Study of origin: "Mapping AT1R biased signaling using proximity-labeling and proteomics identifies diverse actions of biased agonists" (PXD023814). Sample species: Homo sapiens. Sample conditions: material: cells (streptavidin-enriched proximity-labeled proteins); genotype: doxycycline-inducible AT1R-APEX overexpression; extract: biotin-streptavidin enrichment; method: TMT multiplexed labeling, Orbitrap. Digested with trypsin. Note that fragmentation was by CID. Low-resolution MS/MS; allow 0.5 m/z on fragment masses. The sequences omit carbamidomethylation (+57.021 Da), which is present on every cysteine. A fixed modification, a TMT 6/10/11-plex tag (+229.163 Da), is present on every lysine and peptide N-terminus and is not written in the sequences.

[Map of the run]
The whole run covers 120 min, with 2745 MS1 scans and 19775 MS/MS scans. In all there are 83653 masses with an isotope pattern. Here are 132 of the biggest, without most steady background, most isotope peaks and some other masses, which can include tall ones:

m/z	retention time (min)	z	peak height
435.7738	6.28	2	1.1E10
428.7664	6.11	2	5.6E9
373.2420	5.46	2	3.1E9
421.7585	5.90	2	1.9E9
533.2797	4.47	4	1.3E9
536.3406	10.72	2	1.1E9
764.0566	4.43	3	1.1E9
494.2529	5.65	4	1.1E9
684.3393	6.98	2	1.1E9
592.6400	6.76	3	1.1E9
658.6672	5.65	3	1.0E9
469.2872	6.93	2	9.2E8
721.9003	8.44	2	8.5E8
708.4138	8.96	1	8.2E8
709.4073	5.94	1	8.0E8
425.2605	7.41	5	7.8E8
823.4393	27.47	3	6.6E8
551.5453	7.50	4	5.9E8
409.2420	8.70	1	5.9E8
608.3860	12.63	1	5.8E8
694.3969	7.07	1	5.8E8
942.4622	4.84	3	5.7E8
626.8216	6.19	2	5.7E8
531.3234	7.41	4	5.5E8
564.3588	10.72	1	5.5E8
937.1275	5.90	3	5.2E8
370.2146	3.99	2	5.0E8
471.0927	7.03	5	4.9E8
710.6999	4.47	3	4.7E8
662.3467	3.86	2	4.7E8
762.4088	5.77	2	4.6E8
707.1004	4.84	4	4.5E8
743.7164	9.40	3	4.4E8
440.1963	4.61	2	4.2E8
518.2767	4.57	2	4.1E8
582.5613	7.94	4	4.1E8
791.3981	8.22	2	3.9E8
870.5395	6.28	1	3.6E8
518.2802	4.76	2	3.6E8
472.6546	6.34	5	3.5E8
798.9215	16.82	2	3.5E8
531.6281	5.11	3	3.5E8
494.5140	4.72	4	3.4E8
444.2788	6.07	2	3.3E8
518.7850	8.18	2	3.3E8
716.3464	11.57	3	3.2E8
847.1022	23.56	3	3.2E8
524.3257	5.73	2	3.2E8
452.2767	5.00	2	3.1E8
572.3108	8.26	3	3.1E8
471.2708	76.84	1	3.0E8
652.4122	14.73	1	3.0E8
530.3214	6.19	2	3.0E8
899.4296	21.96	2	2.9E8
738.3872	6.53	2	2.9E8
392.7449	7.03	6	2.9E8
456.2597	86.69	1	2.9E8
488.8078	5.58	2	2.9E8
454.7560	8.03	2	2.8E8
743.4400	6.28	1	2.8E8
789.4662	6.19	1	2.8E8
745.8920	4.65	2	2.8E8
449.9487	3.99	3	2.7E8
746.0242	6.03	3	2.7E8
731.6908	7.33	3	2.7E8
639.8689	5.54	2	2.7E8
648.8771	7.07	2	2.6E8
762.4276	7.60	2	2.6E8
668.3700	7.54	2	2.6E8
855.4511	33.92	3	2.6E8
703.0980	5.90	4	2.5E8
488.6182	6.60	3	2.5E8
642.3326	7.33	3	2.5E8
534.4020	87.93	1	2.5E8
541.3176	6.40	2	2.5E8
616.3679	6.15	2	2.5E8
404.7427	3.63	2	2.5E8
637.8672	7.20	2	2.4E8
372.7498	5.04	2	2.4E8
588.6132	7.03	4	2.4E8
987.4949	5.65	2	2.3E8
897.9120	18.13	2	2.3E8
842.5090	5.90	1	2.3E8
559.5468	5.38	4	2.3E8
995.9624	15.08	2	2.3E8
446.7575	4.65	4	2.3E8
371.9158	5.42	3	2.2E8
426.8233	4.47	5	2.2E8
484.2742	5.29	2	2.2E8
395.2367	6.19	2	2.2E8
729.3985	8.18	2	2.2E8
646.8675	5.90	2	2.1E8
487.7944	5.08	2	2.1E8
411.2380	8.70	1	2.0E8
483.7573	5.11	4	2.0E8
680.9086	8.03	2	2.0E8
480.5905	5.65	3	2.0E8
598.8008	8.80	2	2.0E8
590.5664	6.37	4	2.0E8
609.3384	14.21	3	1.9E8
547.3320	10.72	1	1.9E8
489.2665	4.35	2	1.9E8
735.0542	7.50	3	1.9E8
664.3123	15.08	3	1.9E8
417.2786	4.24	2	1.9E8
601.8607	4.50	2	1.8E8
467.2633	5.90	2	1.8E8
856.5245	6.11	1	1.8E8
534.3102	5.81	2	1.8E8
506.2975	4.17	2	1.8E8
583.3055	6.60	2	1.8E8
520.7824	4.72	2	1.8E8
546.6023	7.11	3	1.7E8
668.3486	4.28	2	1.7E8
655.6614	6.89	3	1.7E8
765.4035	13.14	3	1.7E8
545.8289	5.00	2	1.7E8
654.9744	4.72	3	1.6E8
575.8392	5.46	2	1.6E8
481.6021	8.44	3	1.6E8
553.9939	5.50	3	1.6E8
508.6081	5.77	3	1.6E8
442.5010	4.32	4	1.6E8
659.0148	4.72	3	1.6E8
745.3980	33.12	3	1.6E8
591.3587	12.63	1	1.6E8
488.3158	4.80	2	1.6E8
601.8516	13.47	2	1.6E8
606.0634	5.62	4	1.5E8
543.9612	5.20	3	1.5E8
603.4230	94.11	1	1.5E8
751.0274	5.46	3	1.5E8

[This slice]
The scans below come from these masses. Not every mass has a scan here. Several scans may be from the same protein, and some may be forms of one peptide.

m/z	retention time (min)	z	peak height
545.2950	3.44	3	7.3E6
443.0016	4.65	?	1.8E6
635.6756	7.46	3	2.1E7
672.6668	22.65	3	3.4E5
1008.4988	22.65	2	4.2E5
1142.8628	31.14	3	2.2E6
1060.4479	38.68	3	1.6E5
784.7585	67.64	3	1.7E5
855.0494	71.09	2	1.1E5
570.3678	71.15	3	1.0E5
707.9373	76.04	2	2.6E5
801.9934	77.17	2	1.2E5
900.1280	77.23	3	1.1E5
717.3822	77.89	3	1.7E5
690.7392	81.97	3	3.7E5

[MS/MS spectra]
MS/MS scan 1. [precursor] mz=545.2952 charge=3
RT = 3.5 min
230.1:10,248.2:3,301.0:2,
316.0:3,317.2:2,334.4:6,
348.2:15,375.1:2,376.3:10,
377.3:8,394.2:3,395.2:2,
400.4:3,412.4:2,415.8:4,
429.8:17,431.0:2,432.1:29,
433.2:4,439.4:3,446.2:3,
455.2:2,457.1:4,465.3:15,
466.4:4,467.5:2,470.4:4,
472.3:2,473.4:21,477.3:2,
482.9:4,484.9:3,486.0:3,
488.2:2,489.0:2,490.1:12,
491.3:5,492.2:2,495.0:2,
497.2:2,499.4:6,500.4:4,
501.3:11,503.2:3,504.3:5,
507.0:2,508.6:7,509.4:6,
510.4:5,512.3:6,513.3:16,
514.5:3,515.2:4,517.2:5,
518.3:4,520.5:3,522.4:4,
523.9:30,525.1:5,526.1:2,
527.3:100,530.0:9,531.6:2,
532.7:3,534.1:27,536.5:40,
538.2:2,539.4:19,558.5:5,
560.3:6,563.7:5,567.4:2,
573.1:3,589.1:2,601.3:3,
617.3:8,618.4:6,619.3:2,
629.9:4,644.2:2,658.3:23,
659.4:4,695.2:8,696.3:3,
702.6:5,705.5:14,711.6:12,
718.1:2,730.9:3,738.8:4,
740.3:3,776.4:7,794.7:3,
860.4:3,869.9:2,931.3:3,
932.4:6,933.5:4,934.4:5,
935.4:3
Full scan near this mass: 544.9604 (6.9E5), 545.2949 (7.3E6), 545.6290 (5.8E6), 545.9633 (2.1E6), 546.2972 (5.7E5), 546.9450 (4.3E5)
Explained peaks: b5++ = 348.2, y1+ = 376.3, b6++ = 429.8, b7++ = 465.3, a3+ or y2-NH3+ = 473.4, b3+ = 501.3, y7-H2O++ = 530.0, y10-H2O++ = 658.3, y4+ = 705.5, y5+ = 776.4
Peptide call: AAEGHYASQNK
Certainty: near certain, 99%
Alternatives: none

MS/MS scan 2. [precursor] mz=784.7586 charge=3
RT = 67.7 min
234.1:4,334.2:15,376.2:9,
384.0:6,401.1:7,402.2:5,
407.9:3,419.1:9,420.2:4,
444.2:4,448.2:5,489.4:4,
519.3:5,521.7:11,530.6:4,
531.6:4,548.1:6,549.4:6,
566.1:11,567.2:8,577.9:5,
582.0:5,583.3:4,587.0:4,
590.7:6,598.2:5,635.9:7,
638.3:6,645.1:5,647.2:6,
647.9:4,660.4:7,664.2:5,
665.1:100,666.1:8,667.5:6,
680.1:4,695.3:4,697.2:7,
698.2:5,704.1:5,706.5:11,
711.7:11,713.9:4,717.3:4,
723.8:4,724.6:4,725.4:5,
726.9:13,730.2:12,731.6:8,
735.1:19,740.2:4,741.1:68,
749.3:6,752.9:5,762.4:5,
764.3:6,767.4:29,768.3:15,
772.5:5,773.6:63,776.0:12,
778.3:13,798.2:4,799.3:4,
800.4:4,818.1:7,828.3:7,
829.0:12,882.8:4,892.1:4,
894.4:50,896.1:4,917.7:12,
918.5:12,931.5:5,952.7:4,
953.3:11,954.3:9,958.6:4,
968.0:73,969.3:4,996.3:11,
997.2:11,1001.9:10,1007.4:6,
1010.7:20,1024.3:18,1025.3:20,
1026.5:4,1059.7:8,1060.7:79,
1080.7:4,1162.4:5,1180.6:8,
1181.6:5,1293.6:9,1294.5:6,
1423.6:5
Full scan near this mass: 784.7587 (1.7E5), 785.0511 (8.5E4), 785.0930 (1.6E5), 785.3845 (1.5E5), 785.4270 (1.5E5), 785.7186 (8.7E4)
Explained peaks: y2+ = 234.1, y4+ = 419.1, y5+ = 566.1, b10++ = 665.1, y6+ = 697.2, b4+ = 717.3, b12++ = 778.3, y7+ = 798.2, b13++ = 829.0, b14++ = 894.4, b7+ = 958.6, b15++ = 968.0, b16++ or y18-H2O++ = 996.3, y9+ = 1024.3, b8+ = 1059.7, y10+ = 1180.6, y10+ isotope = 1181.6, y11+ = 1293.6, y11+ isotope = 1294.5
Peptide call: NIFLVAATLRPETMFGQTN
Certainty: near certain, 99%
Alternatives: none

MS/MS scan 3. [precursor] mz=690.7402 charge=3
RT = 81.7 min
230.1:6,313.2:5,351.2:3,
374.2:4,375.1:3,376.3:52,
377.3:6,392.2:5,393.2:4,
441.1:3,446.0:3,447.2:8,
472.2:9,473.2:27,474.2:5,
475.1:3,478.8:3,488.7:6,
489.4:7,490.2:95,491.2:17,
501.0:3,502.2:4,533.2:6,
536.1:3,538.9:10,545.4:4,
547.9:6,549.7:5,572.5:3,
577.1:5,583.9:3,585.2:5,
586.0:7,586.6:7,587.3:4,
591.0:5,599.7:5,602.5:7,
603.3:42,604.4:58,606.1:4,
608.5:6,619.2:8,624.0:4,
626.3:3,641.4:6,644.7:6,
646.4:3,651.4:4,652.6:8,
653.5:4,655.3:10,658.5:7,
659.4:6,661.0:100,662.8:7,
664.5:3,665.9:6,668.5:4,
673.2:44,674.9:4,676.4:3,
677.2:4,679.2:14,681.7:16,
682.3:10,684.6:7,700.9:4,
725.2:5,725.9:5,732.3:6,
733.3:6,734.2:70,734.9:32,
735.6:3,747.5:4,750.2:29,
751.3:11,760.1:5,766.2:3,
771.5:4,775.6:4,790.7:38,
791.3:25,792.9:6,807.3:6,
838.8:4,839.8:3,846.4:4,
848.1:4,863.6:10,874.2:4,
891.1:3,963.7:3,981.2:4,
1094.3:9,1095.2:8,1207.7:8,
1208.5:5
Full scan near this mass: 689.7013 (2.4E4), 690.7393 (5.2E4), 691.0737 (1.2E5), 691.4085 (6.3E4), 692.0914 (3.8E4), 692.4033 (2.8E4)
Explained peaks: y1+ = 376.3, y1+ isotope = 377.3, y2-H2O+ = 472.2, y2-NH3+ = 473.2, y2-NH3+ isotope = 474.2, y2+ = 490.2, b7-H2O++ = 538.9, y3+ = 603.3, b8++ = 604.4, b9++ = 661.0, b10++ = 734.2, y4+ = 750.2, y4+ isotope = 751.3, b11++ = 790.7, y5+ = 863.6, b7+ = 1094.3, b8+ = 1207.7, b8+ isotope = 1208.5
Peptide call: WFTETSIILFLNK
Certainty: near certain, 99%
Alternatives: none

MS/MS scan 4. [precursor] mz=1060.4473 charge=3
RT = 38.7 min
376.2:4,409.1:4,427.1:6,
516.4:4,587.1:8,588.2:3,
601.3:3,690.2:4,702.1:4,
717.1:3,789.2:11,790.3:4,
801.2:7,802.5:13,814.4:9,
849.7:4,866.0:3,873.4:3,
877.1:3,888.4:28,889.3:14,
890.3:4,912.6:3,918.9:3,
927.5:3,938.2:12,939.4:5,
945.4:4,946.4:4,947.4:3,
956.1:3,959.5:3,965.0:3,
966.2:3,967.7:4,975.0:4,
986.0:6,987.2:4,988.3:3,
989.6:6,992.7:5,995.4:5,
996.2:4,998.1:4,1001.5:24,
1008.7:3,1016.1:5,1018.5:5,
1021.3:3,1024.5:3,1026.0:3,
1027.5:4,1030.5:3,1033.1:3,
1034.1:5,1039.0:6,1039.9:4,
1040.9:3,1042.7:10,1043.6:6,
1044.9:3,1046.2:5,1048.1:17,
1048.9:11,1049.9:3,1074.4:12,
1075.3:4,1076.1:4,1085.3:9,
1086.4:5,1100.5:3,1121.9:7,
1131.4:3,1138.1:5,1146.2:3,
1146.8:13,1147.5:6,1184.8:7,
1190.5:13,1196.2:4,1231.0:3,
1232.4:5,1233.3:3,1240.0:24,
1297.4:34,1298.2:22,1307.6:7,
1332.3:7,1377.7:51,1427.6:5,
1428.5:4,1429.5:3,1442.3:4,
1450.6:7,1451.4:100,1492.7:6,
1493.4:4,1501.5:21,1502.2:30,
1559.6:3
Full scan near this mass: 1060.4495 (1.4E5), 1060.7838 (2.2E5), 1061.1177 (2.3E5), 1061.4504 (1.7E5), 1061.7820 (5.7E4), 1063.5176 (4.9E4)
Explained peaks: y3+ = 427.1, y4+ = 587.1, y4+ isotope = 588.2, b4+ = 690.2, y5+ = 702.1, b5+ = 789.2, b5+ isotope = 790.3, y6+ = 801.2, b14-H2O++ = 802.5, y14++ = 866.0, b6+ = 888.4, b6+ isotope = 889.3, y7+ = 938.2, b7+ = 945.4, b18++ = 1048.1, b8+ = 1074.4, b8+ isotope = 1075.3, y8+ = 1085.3, y8+ isotope = 1086.4, b9+ = 1131.4, y20++ = 1146.8, b20++ = 1190.5, b10+ = 1232.4, b10+ isotope = 1233.3, b21++ = 1240.0, b22++ = 1297.4, b24++ = 1450.6, b25++ = 1501.5
Peptide call: CGENVVGEGTGCTAMDQVFHVDCFTC
Certainty: near certain, 99%
Alternatives: none

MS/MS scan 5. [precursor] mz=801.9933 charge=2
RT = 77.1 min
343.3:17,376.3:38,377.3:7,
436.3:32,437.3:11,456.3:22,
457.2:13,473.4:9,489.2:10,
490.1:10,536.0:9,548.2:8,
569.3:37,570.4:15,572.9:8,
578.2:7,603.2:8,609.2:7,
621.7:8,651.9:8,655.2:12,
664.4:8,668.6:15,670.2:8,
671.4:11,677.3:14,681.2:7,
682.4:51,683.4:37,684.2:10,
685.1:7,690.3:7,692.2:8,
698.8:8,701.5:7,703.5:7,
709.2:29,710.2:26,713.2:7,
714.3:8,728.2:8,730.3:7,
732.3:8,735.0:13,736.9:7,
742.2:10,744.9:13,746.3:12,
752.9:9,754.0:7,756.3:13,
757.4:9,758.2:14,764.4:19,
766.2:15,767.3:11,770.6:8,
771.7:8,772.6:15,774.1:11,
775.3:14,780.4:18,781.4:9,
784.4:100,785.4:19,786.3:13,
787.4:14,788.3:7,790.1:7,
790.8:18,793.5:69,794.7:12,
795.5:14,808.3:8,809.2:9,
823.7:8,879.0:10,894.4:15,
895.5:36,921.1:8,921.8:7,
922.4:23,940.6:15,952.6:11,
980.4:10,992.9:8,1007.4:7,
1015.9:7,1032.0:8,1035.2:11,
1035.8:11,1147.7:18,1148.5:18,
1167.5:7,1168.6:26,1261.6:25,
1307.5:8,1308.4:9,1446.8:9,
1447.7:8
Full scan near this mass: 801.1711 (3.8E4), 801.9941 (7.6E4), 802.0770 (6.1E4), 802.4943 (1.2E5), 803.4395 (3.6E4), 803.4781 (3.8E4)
Explained peaks: b1+ = 343.3, y3+ = 436.3, y3+ isotope = 437.3, b2+ = 456.3, b3+ = 569.3, b3+ isotope = 570.4, b4-H2O+ = 664.4, b4+ = 682.4, y6-NH3+ = 692.2, y6+ = 709.2, b5+ = 795.5, y7+ = 808.3, b6+ = 894.4, y10+ = 1147.7
Peptide call: LLLLLVGTDFNR
Certainty: near certain, 99%
Alternatives: none

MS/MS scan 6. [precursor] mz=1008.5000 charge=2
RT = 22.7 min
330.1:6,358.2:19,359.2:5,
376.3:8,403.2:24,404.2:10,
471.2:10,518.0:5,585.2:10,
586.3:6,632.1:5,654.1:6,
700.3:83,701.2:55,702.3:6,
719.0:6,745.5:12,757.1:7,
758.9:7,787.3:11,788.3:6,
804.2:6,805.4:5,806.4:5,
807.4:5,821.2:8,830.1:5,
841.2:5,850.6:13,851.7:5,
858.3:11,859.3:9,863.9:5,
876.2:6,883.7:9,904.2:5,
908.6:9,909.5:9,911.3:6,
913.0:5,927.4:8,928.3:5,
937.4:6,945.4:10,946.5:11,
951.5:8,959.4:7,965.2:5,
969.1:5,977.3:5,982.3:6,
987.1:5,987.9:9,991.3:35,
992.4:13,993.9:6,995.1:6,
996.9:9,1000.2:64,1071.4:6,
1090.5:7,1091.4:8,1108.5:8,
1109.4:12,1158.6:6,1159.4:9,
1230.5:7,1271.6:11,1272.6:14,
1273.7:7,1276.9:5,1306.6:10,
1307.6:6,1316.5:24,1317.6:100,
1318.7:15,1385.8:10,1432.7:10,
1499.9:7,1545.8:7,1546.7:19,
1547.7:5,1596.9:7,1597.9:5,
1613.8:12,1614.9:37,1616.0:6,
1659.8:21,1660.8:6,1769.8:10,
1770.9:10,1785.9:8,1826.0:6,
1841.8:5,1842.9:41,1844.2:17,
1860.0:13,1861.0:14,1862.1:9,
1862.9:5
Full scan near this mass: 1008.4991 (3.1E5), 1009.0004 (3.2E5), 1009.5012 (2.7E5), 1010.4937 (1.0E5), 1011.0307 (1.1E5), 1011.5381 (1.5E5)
Explained peaks: a1+ = 330.1, b1+ = 358.2, b1+ isotope = 359.2, y3+ = 403.2, b2+ = 471.2, y4+ = 518.0, b3+ = 585.2, y5+ = 632.1, b4+ = 700.3, y6+ = 745.5, b5+ = 787.3, b5+ isotope = 788.3, y14++ = 830.1, b6+ = 858.3, y7+ = 908.6, b7-H2O+ = 927.4, b7-H2O+ isotope = 928.3, b7+ = 945.4, y8+ = 1071.4, b8-H2O+ = 1090.5, b8-NH3+ = 1091.4, b8+ = 1108.5, y9+ = 1158.6, b9+ = 1271.6, y11+ = 1316.5, y13+ = 1545.8, b12+ = 1613.8, b14+ = 1841.8
Peptide call: QLNDSASYYLNDLDR
Certainty: near certain, 99%
Alternatives: none

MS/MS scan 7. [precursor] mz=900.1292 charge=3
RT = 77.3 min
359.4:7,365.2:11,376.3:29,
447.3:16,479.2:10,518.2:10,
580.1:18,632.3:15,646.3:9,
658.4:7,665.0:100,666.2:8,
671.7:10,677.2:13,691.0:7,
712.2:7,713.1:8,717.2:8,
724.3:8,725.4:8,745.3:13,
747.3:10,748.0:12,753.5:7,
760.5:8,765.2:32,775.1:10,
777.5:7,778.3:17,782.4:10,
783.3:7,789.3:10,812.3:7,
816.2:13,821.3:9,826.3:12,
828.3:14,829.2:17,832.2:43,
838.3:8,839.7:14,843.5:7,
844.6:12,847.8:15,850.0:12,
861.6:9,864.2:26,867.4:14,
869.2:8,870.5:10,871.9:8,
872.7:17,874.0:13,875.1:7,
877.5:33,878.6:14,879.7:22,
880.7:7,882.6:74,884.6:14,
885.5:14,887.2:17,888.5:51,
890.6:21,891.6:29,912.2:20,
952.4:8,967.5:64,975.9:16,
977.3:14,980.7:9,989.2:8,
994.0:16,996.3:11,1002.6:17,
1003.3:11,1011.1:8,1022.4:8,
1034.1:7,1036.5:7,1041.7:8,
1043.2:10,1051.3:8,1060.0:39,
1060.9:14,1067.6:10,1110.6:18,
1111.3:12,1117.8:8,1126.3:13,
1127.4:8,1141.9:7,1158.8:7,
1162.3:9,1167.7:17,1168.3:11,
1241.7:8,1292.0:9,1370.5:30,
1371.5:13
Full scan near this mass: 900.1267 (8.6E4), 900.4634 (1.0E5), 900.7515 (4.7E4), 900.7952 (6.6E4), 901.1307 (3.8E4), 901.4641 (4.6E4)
Compared with scan 2, the neutral mass is about 346.11 Da heavier. The peaks in common include scan 2's b4+, b10++ and b15++. Shifted by that mass: that scan's y2+ to 580.1 (y4+ here), y4+ to 765.2 (y6+ here), y5+ to 912.2 (y7+ here), y6+ to 1043.2 (y8+ here), y9+ to 1370.5 (y11+ here).
Explained peaks: y2+ = 365.2, y3+ = 479.2, y4+ = 580.1, b10++ = 665.0, b4+ = 717.2, y6+ = 765.2, b5+ = 816.2, b13++ = 828.3, y7+ = 912.2, b15++ = 967.5, b16++ = 996.3, b8-H2O+ = 1041.7, y8+ = 1043.2, b17++ = 1060.0, b18++ = 1110.6, y9-H2O+ = 1126.3, y9-H2O+ isotope = 1127.4, b19++ = 1167.7, y11+ = 1370.5, y11+ isotope = 1371.5
Peptide call: NIFLVAATLRPETMFGQTNCW
Certainty: near certain, 99%
Alternatives: none

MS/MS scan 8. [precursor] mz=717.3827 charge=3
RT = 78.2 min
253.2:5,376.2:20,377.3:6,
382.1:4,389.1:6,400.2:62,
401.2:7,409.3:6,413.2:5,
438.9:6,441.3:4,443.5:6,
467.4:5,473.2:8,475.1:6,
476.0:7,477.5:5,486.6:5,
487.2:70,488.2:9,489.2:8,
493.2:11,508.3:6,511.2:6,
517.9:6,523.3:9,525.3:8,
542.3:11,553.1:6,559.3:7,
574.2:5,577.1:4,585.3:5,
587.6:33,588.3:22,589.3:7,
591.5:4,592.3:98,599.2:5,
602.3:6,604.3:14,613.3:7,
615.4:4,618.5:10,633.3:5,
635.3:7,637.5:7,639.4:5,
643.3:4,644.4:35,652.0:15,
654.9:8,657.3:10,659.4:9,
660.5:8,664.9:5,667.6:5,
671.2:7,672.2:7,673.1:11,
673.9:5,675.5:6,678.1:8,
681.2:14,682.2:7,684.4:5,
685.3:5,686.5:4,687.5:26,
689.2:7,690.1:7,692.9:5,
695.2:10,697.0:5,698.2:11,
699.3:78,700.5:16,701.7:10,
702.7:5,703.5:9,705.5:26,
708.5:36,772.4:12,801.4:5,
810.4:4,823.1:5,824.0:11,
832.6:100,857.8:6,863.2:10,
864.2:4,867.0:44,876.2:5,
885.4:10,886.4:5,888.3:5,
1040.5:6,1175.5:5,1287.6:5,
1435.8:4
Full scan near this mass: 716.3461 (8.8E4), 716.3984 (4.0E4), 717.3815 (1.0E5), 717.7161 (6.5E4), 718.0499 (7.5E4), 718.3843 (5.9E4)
Explained peaks: y3+ = 400.2, y3+ isotope = 401.2, y4+ = 487.2, y4+ isotope = 488.2, b7++ = 523.3, b8++ = 587.6, y5+ = 588.3, y5+ isotope = 589.3, y10++ = 633.3, b9++ = 644.4, b4+ = 673.1, y6-H2O+ = 698.2, y6-NH3+ = 699.3, b5+ = 772.4, b12++ = 832.6, y7+ = 863.2, y7+ isotope = 864.2, b13-H2O++ = 867.0, b6+ = 885.4, b6+ isotope = 886.4, b9+ = 1287.6
Peptide call: LMAQVLCELFQTSPQR
Certainty: near certain, 99%
Alternatives: none

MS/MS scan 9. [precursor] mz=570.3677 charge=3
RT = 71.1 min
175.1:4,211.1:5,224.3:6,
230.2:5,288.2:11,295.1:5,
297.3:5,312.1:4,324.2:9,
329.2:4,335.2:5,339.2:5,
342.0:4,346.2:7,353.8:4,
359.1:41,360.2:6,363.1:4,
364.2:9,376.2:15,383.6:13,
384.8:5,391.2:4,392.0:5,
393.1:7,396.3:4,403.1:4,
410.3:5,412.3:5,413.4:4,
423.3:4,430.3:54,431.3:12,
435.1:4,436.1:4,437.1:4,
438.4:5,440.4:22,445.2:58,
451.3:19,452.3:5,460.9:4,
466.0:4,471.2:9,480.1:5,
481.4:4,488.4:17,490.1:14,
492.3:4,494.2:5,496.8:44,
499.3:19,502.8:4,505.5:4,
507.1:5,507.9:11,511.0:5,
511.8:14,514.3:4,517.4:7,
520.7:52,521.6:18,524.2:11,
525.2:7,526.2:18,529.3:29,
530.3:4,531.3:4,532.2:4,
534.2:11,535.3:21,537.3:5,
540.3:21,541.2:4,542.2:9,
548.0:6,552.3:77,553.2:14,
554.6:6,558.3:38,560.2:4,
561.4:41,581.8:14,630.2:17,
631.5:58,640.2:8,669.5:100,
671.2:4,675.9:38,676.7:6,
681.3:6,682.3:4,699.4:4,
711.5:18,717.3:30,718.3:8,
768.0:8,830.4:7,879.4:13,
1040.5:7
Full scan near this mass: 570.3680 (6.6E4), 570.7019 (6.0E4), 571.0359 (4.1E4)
Explained peaks: y1+ = 175.1, y2+ = 288.2, b1+ = 329.2, y3+ or y7++ = 359.1, y4+ = 430.3, y4+ isotope = 431.3, b7++ = 440.4, b8++ = 496.8, b3+ = 499.3, y10-H2O++ = 511.8, y10++ = 520.7, y5+ = 529.3, y5+ isotope = 530.3, b9++ = 540.3, b4-H2O+ = 552.3, b4-H2O+ isotope = 553.2, y6+ = 630.2, b11-H2O++ = 631.5, b11++ = 640.2, b5+ = 669.5, b12++ = 675.9, b13++ = 711.5, y7+ = 717.3, y7+ isotope = 718.3, y8+ = 830.4, b7+ = 879.4
Peptide call: VGLAVPILSTVAALR
Certainty: near certain, 99%
Alternatives: none

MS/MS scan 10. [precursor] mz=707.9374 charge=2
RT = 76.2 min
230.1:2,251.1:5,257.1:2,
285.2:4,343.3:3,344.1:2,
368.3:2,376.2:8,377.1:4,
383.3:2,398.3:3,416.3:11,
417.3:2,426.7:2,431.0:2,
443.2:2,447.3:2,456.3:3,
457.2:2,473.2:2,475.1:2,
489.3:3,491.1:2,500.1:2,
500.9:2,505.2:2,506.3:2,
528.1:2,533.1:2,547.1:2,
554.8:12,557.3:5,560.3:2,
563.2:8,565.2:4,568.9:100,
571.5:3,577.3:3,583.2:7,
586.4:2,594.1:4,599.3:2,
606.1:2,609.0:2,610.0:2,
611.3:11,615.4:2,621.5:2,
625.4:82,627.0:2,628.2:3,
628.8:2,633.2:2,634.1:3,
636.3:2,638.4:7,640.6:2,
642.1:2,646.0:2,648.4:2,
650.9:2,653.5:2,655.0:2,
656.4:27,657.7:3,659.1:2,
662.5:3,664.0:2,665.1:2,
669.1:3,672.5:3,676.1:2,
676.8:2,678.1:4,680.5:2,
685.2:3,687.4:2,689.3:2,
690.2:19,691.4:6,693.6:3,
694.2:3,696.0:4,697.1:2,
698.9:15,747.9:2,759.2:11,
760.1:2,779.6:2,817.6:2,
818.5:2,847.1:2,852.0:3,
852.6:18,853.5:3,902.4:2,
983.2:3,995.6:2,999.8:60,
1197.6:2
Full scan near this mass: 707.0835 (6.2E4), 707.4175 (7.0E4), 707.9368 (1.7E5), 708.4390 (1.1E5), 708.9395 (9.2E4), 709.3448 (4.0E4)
Explained peaks: b1+ = 343.3, y3+ = 416.3, y3+ isotope = 417.3, b2+ = 456.3, b3+ = 557.3, y4+ = 563.2, b8++ = 568.9, b9++ = 625.4, b4-H2O+ = 638.4, b4+ = 656.4, y5+ = 662.5, parent-H2O++ = 698.9, y6+ = 759.2, y6+ isotope = 760.1, b6+ = 852.6, b6+ isotope = 853.5, b7+ = 999.8
Peptide call: IITVPVFHLF
Certainty: near certain, 99%
Alternatives: none

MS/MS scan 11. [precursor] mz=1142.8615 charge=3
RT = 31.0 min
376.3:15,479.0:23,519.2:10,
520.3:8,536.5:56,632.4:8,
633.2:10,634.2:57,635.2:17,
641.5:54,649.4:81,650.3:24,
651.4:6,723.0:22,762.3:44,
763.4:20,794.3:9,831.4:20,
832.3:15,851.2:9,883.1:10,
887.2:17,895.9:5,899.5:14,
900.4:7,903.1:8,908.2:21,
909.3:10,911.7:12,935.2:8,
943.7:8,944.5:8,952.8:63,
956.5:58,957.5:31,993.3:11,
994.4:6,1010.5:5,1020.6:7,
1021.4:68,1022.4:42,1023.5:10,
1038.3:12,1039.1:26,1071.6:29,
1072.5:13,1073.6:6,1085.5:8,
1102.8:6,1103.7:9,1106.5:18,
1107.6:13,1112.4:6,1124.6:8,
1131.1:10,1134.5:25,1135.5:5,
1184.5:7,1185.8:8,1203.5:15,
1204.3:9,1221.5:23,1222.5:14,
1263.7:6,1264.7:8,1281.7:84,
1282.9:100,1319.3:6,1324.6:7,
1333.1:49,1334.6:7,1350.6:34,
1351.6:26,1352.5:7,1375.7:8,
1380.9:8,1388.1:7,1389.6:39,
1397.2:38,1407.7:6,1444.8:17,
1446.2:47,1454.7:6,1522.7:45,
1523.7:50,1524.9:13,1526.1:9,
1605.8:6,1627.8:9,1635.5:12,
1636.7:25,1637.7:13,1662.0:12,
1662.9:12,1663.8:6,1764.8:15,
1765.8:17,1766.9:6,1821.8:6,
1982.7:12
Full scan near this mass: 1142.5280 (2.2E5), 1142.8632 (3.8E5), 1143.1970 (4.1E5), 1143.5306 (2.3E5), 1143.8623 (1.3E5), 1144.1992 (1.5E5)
Explained peaks: y1+ = 376.3, y6++ = 479.0, b2+ = 519.2, y2+ or y7++ = 536.5, y3-NH3+ or y9-H2O++ = 632.4, b3+ = 634.2, b3+ isotope = 635.2, y9++ = 641.5, y3+ = 649.4, y3+ isotope = 650.3, y10++ = 723.0, y4+ = 762.3, y4+ isotope = 763.4, b4+ = 794.3, y12++ = 831.4, b5+ = 851.2, y5+ = 899.5, y5+ isotope = 900.4, b15-H2O++ = 903.1, b6+ = 908.2, b6+ isotope = 909.3, b15++ = 911.7, y14++ = 952.8, y6+ = 956.5, y6+ isotope = 957.5, y15++ = 1010.5, b7+ = 1021.4, b7+ isotope = 1022.4, y16++ = 1039.1, y7+ = 1071.6, y7+ isotope = 1072.5, y17++ = 1103.7, a8+ = 1106.5, b8+ = 1134.5, b8+ isotope = 1135.5, y8+ = 1184.5, b9-H2O+ or y19++ = 1203.5, b9+ = 1221.5, b9+ isotope = 1222.5, y9-H2O+ = 1263.7, b21++ or y9-NH3+ = 1264.7, y9+ = 1281.7, b22++ = 1333.1, b10+ = 1350.6, b10+ isotope = 1351.6, y23-H2O++ = 1388.1, b23++ = 1389.6, y23++ = 1397.2, b11+ = 1407.7, y10+ = 1444.8, b24++ = 1446.2, y24++ = 1454.7, b12+ = 1522.7, b12+ isotope = 1523.7, y12+ = 1662.0, y12+ isotope = 1662.9, b16+ = 1982.7
Peptide call: CEDCGGLLSEGDN(deam)QGCYPLDGHILCK
Certainty: toss-up, 45%
Alternatives: CEDCGGLLSEGDNQ(deam)GCYPLDGHILCK (toss-up, 45%)
These differ only in where the modification sits.

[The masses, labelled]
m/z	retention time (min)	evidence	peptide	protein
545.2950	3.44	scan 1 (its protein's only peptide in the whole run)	AAEGHYASQNK	AMOTL1 (rests on one peptide)
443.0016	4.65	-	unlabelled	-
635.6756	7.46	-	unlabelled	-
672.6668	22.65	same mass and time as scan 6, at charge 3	QLNDSASYYLNDLDR	GNAI3
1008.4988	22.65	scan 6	QLNDSASYYLNDLDR	GNAI3
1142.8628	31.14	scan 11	CEDCGGLLSEGDN(deam)QGCYPLDGHILCK (site uncertain)	LPP
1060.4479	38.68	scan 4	CGENVVGEGTGCTAMDQVFHVDCFTC	LPP
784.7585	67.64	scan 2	NIFLVAATLRPETMFGQTN	LARS1
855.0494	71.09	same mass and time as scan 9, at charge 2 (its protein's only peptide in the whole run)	VGLAVPILSTVAALR	USP43 (rests on one peptide)
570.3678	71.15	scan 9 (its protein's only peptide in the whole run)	VGLAVPILSTVAALR	USP43 (rests on one peptide)
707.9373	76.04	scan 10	IITVPVFHLF	BIRC6
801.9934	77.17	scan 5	LLLLLVGTDFNR	BIRC6
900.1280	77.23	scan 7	NIFLVAATLRPETMFGQTNCW	LARS1
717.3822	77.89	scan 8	LMAQVLCELFQTSPQR	BIRC6
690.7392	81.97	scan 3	WFTETSIILFLNK	GNAI3

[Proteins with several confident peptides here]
- Scans 2 and 7: 2 peptides of Leucine--tRNA ligase, cytoplasmic (LARS1, Q9P2J5). These scans cover residues 286-306 of its 1176 residues.
- Scans 3 and 6: 2 peptides of Guanine nucleotide-binding protein G(i) subunit alpha-3 (GNAI3, P08754). These scans cover residues 147-161 and 258-270 of its 354 residues.
- Scans 4 and 11: 2 peptides of Lipoma-preferred partner (LPP, Q93052). These scans cover residues 419-444 and 569-594 of its 612 residues.
- Scans 5, 8 and 10: 3 peptides of Dual E2 ubiquitin-conjugating enzyme/E3 ubiquitin-protein ligase BIRC6 (BIRC6, Q9NR09). These scans cover residues 2383-2394, 3780-3795 and 3959-3968 of its 4857 residues.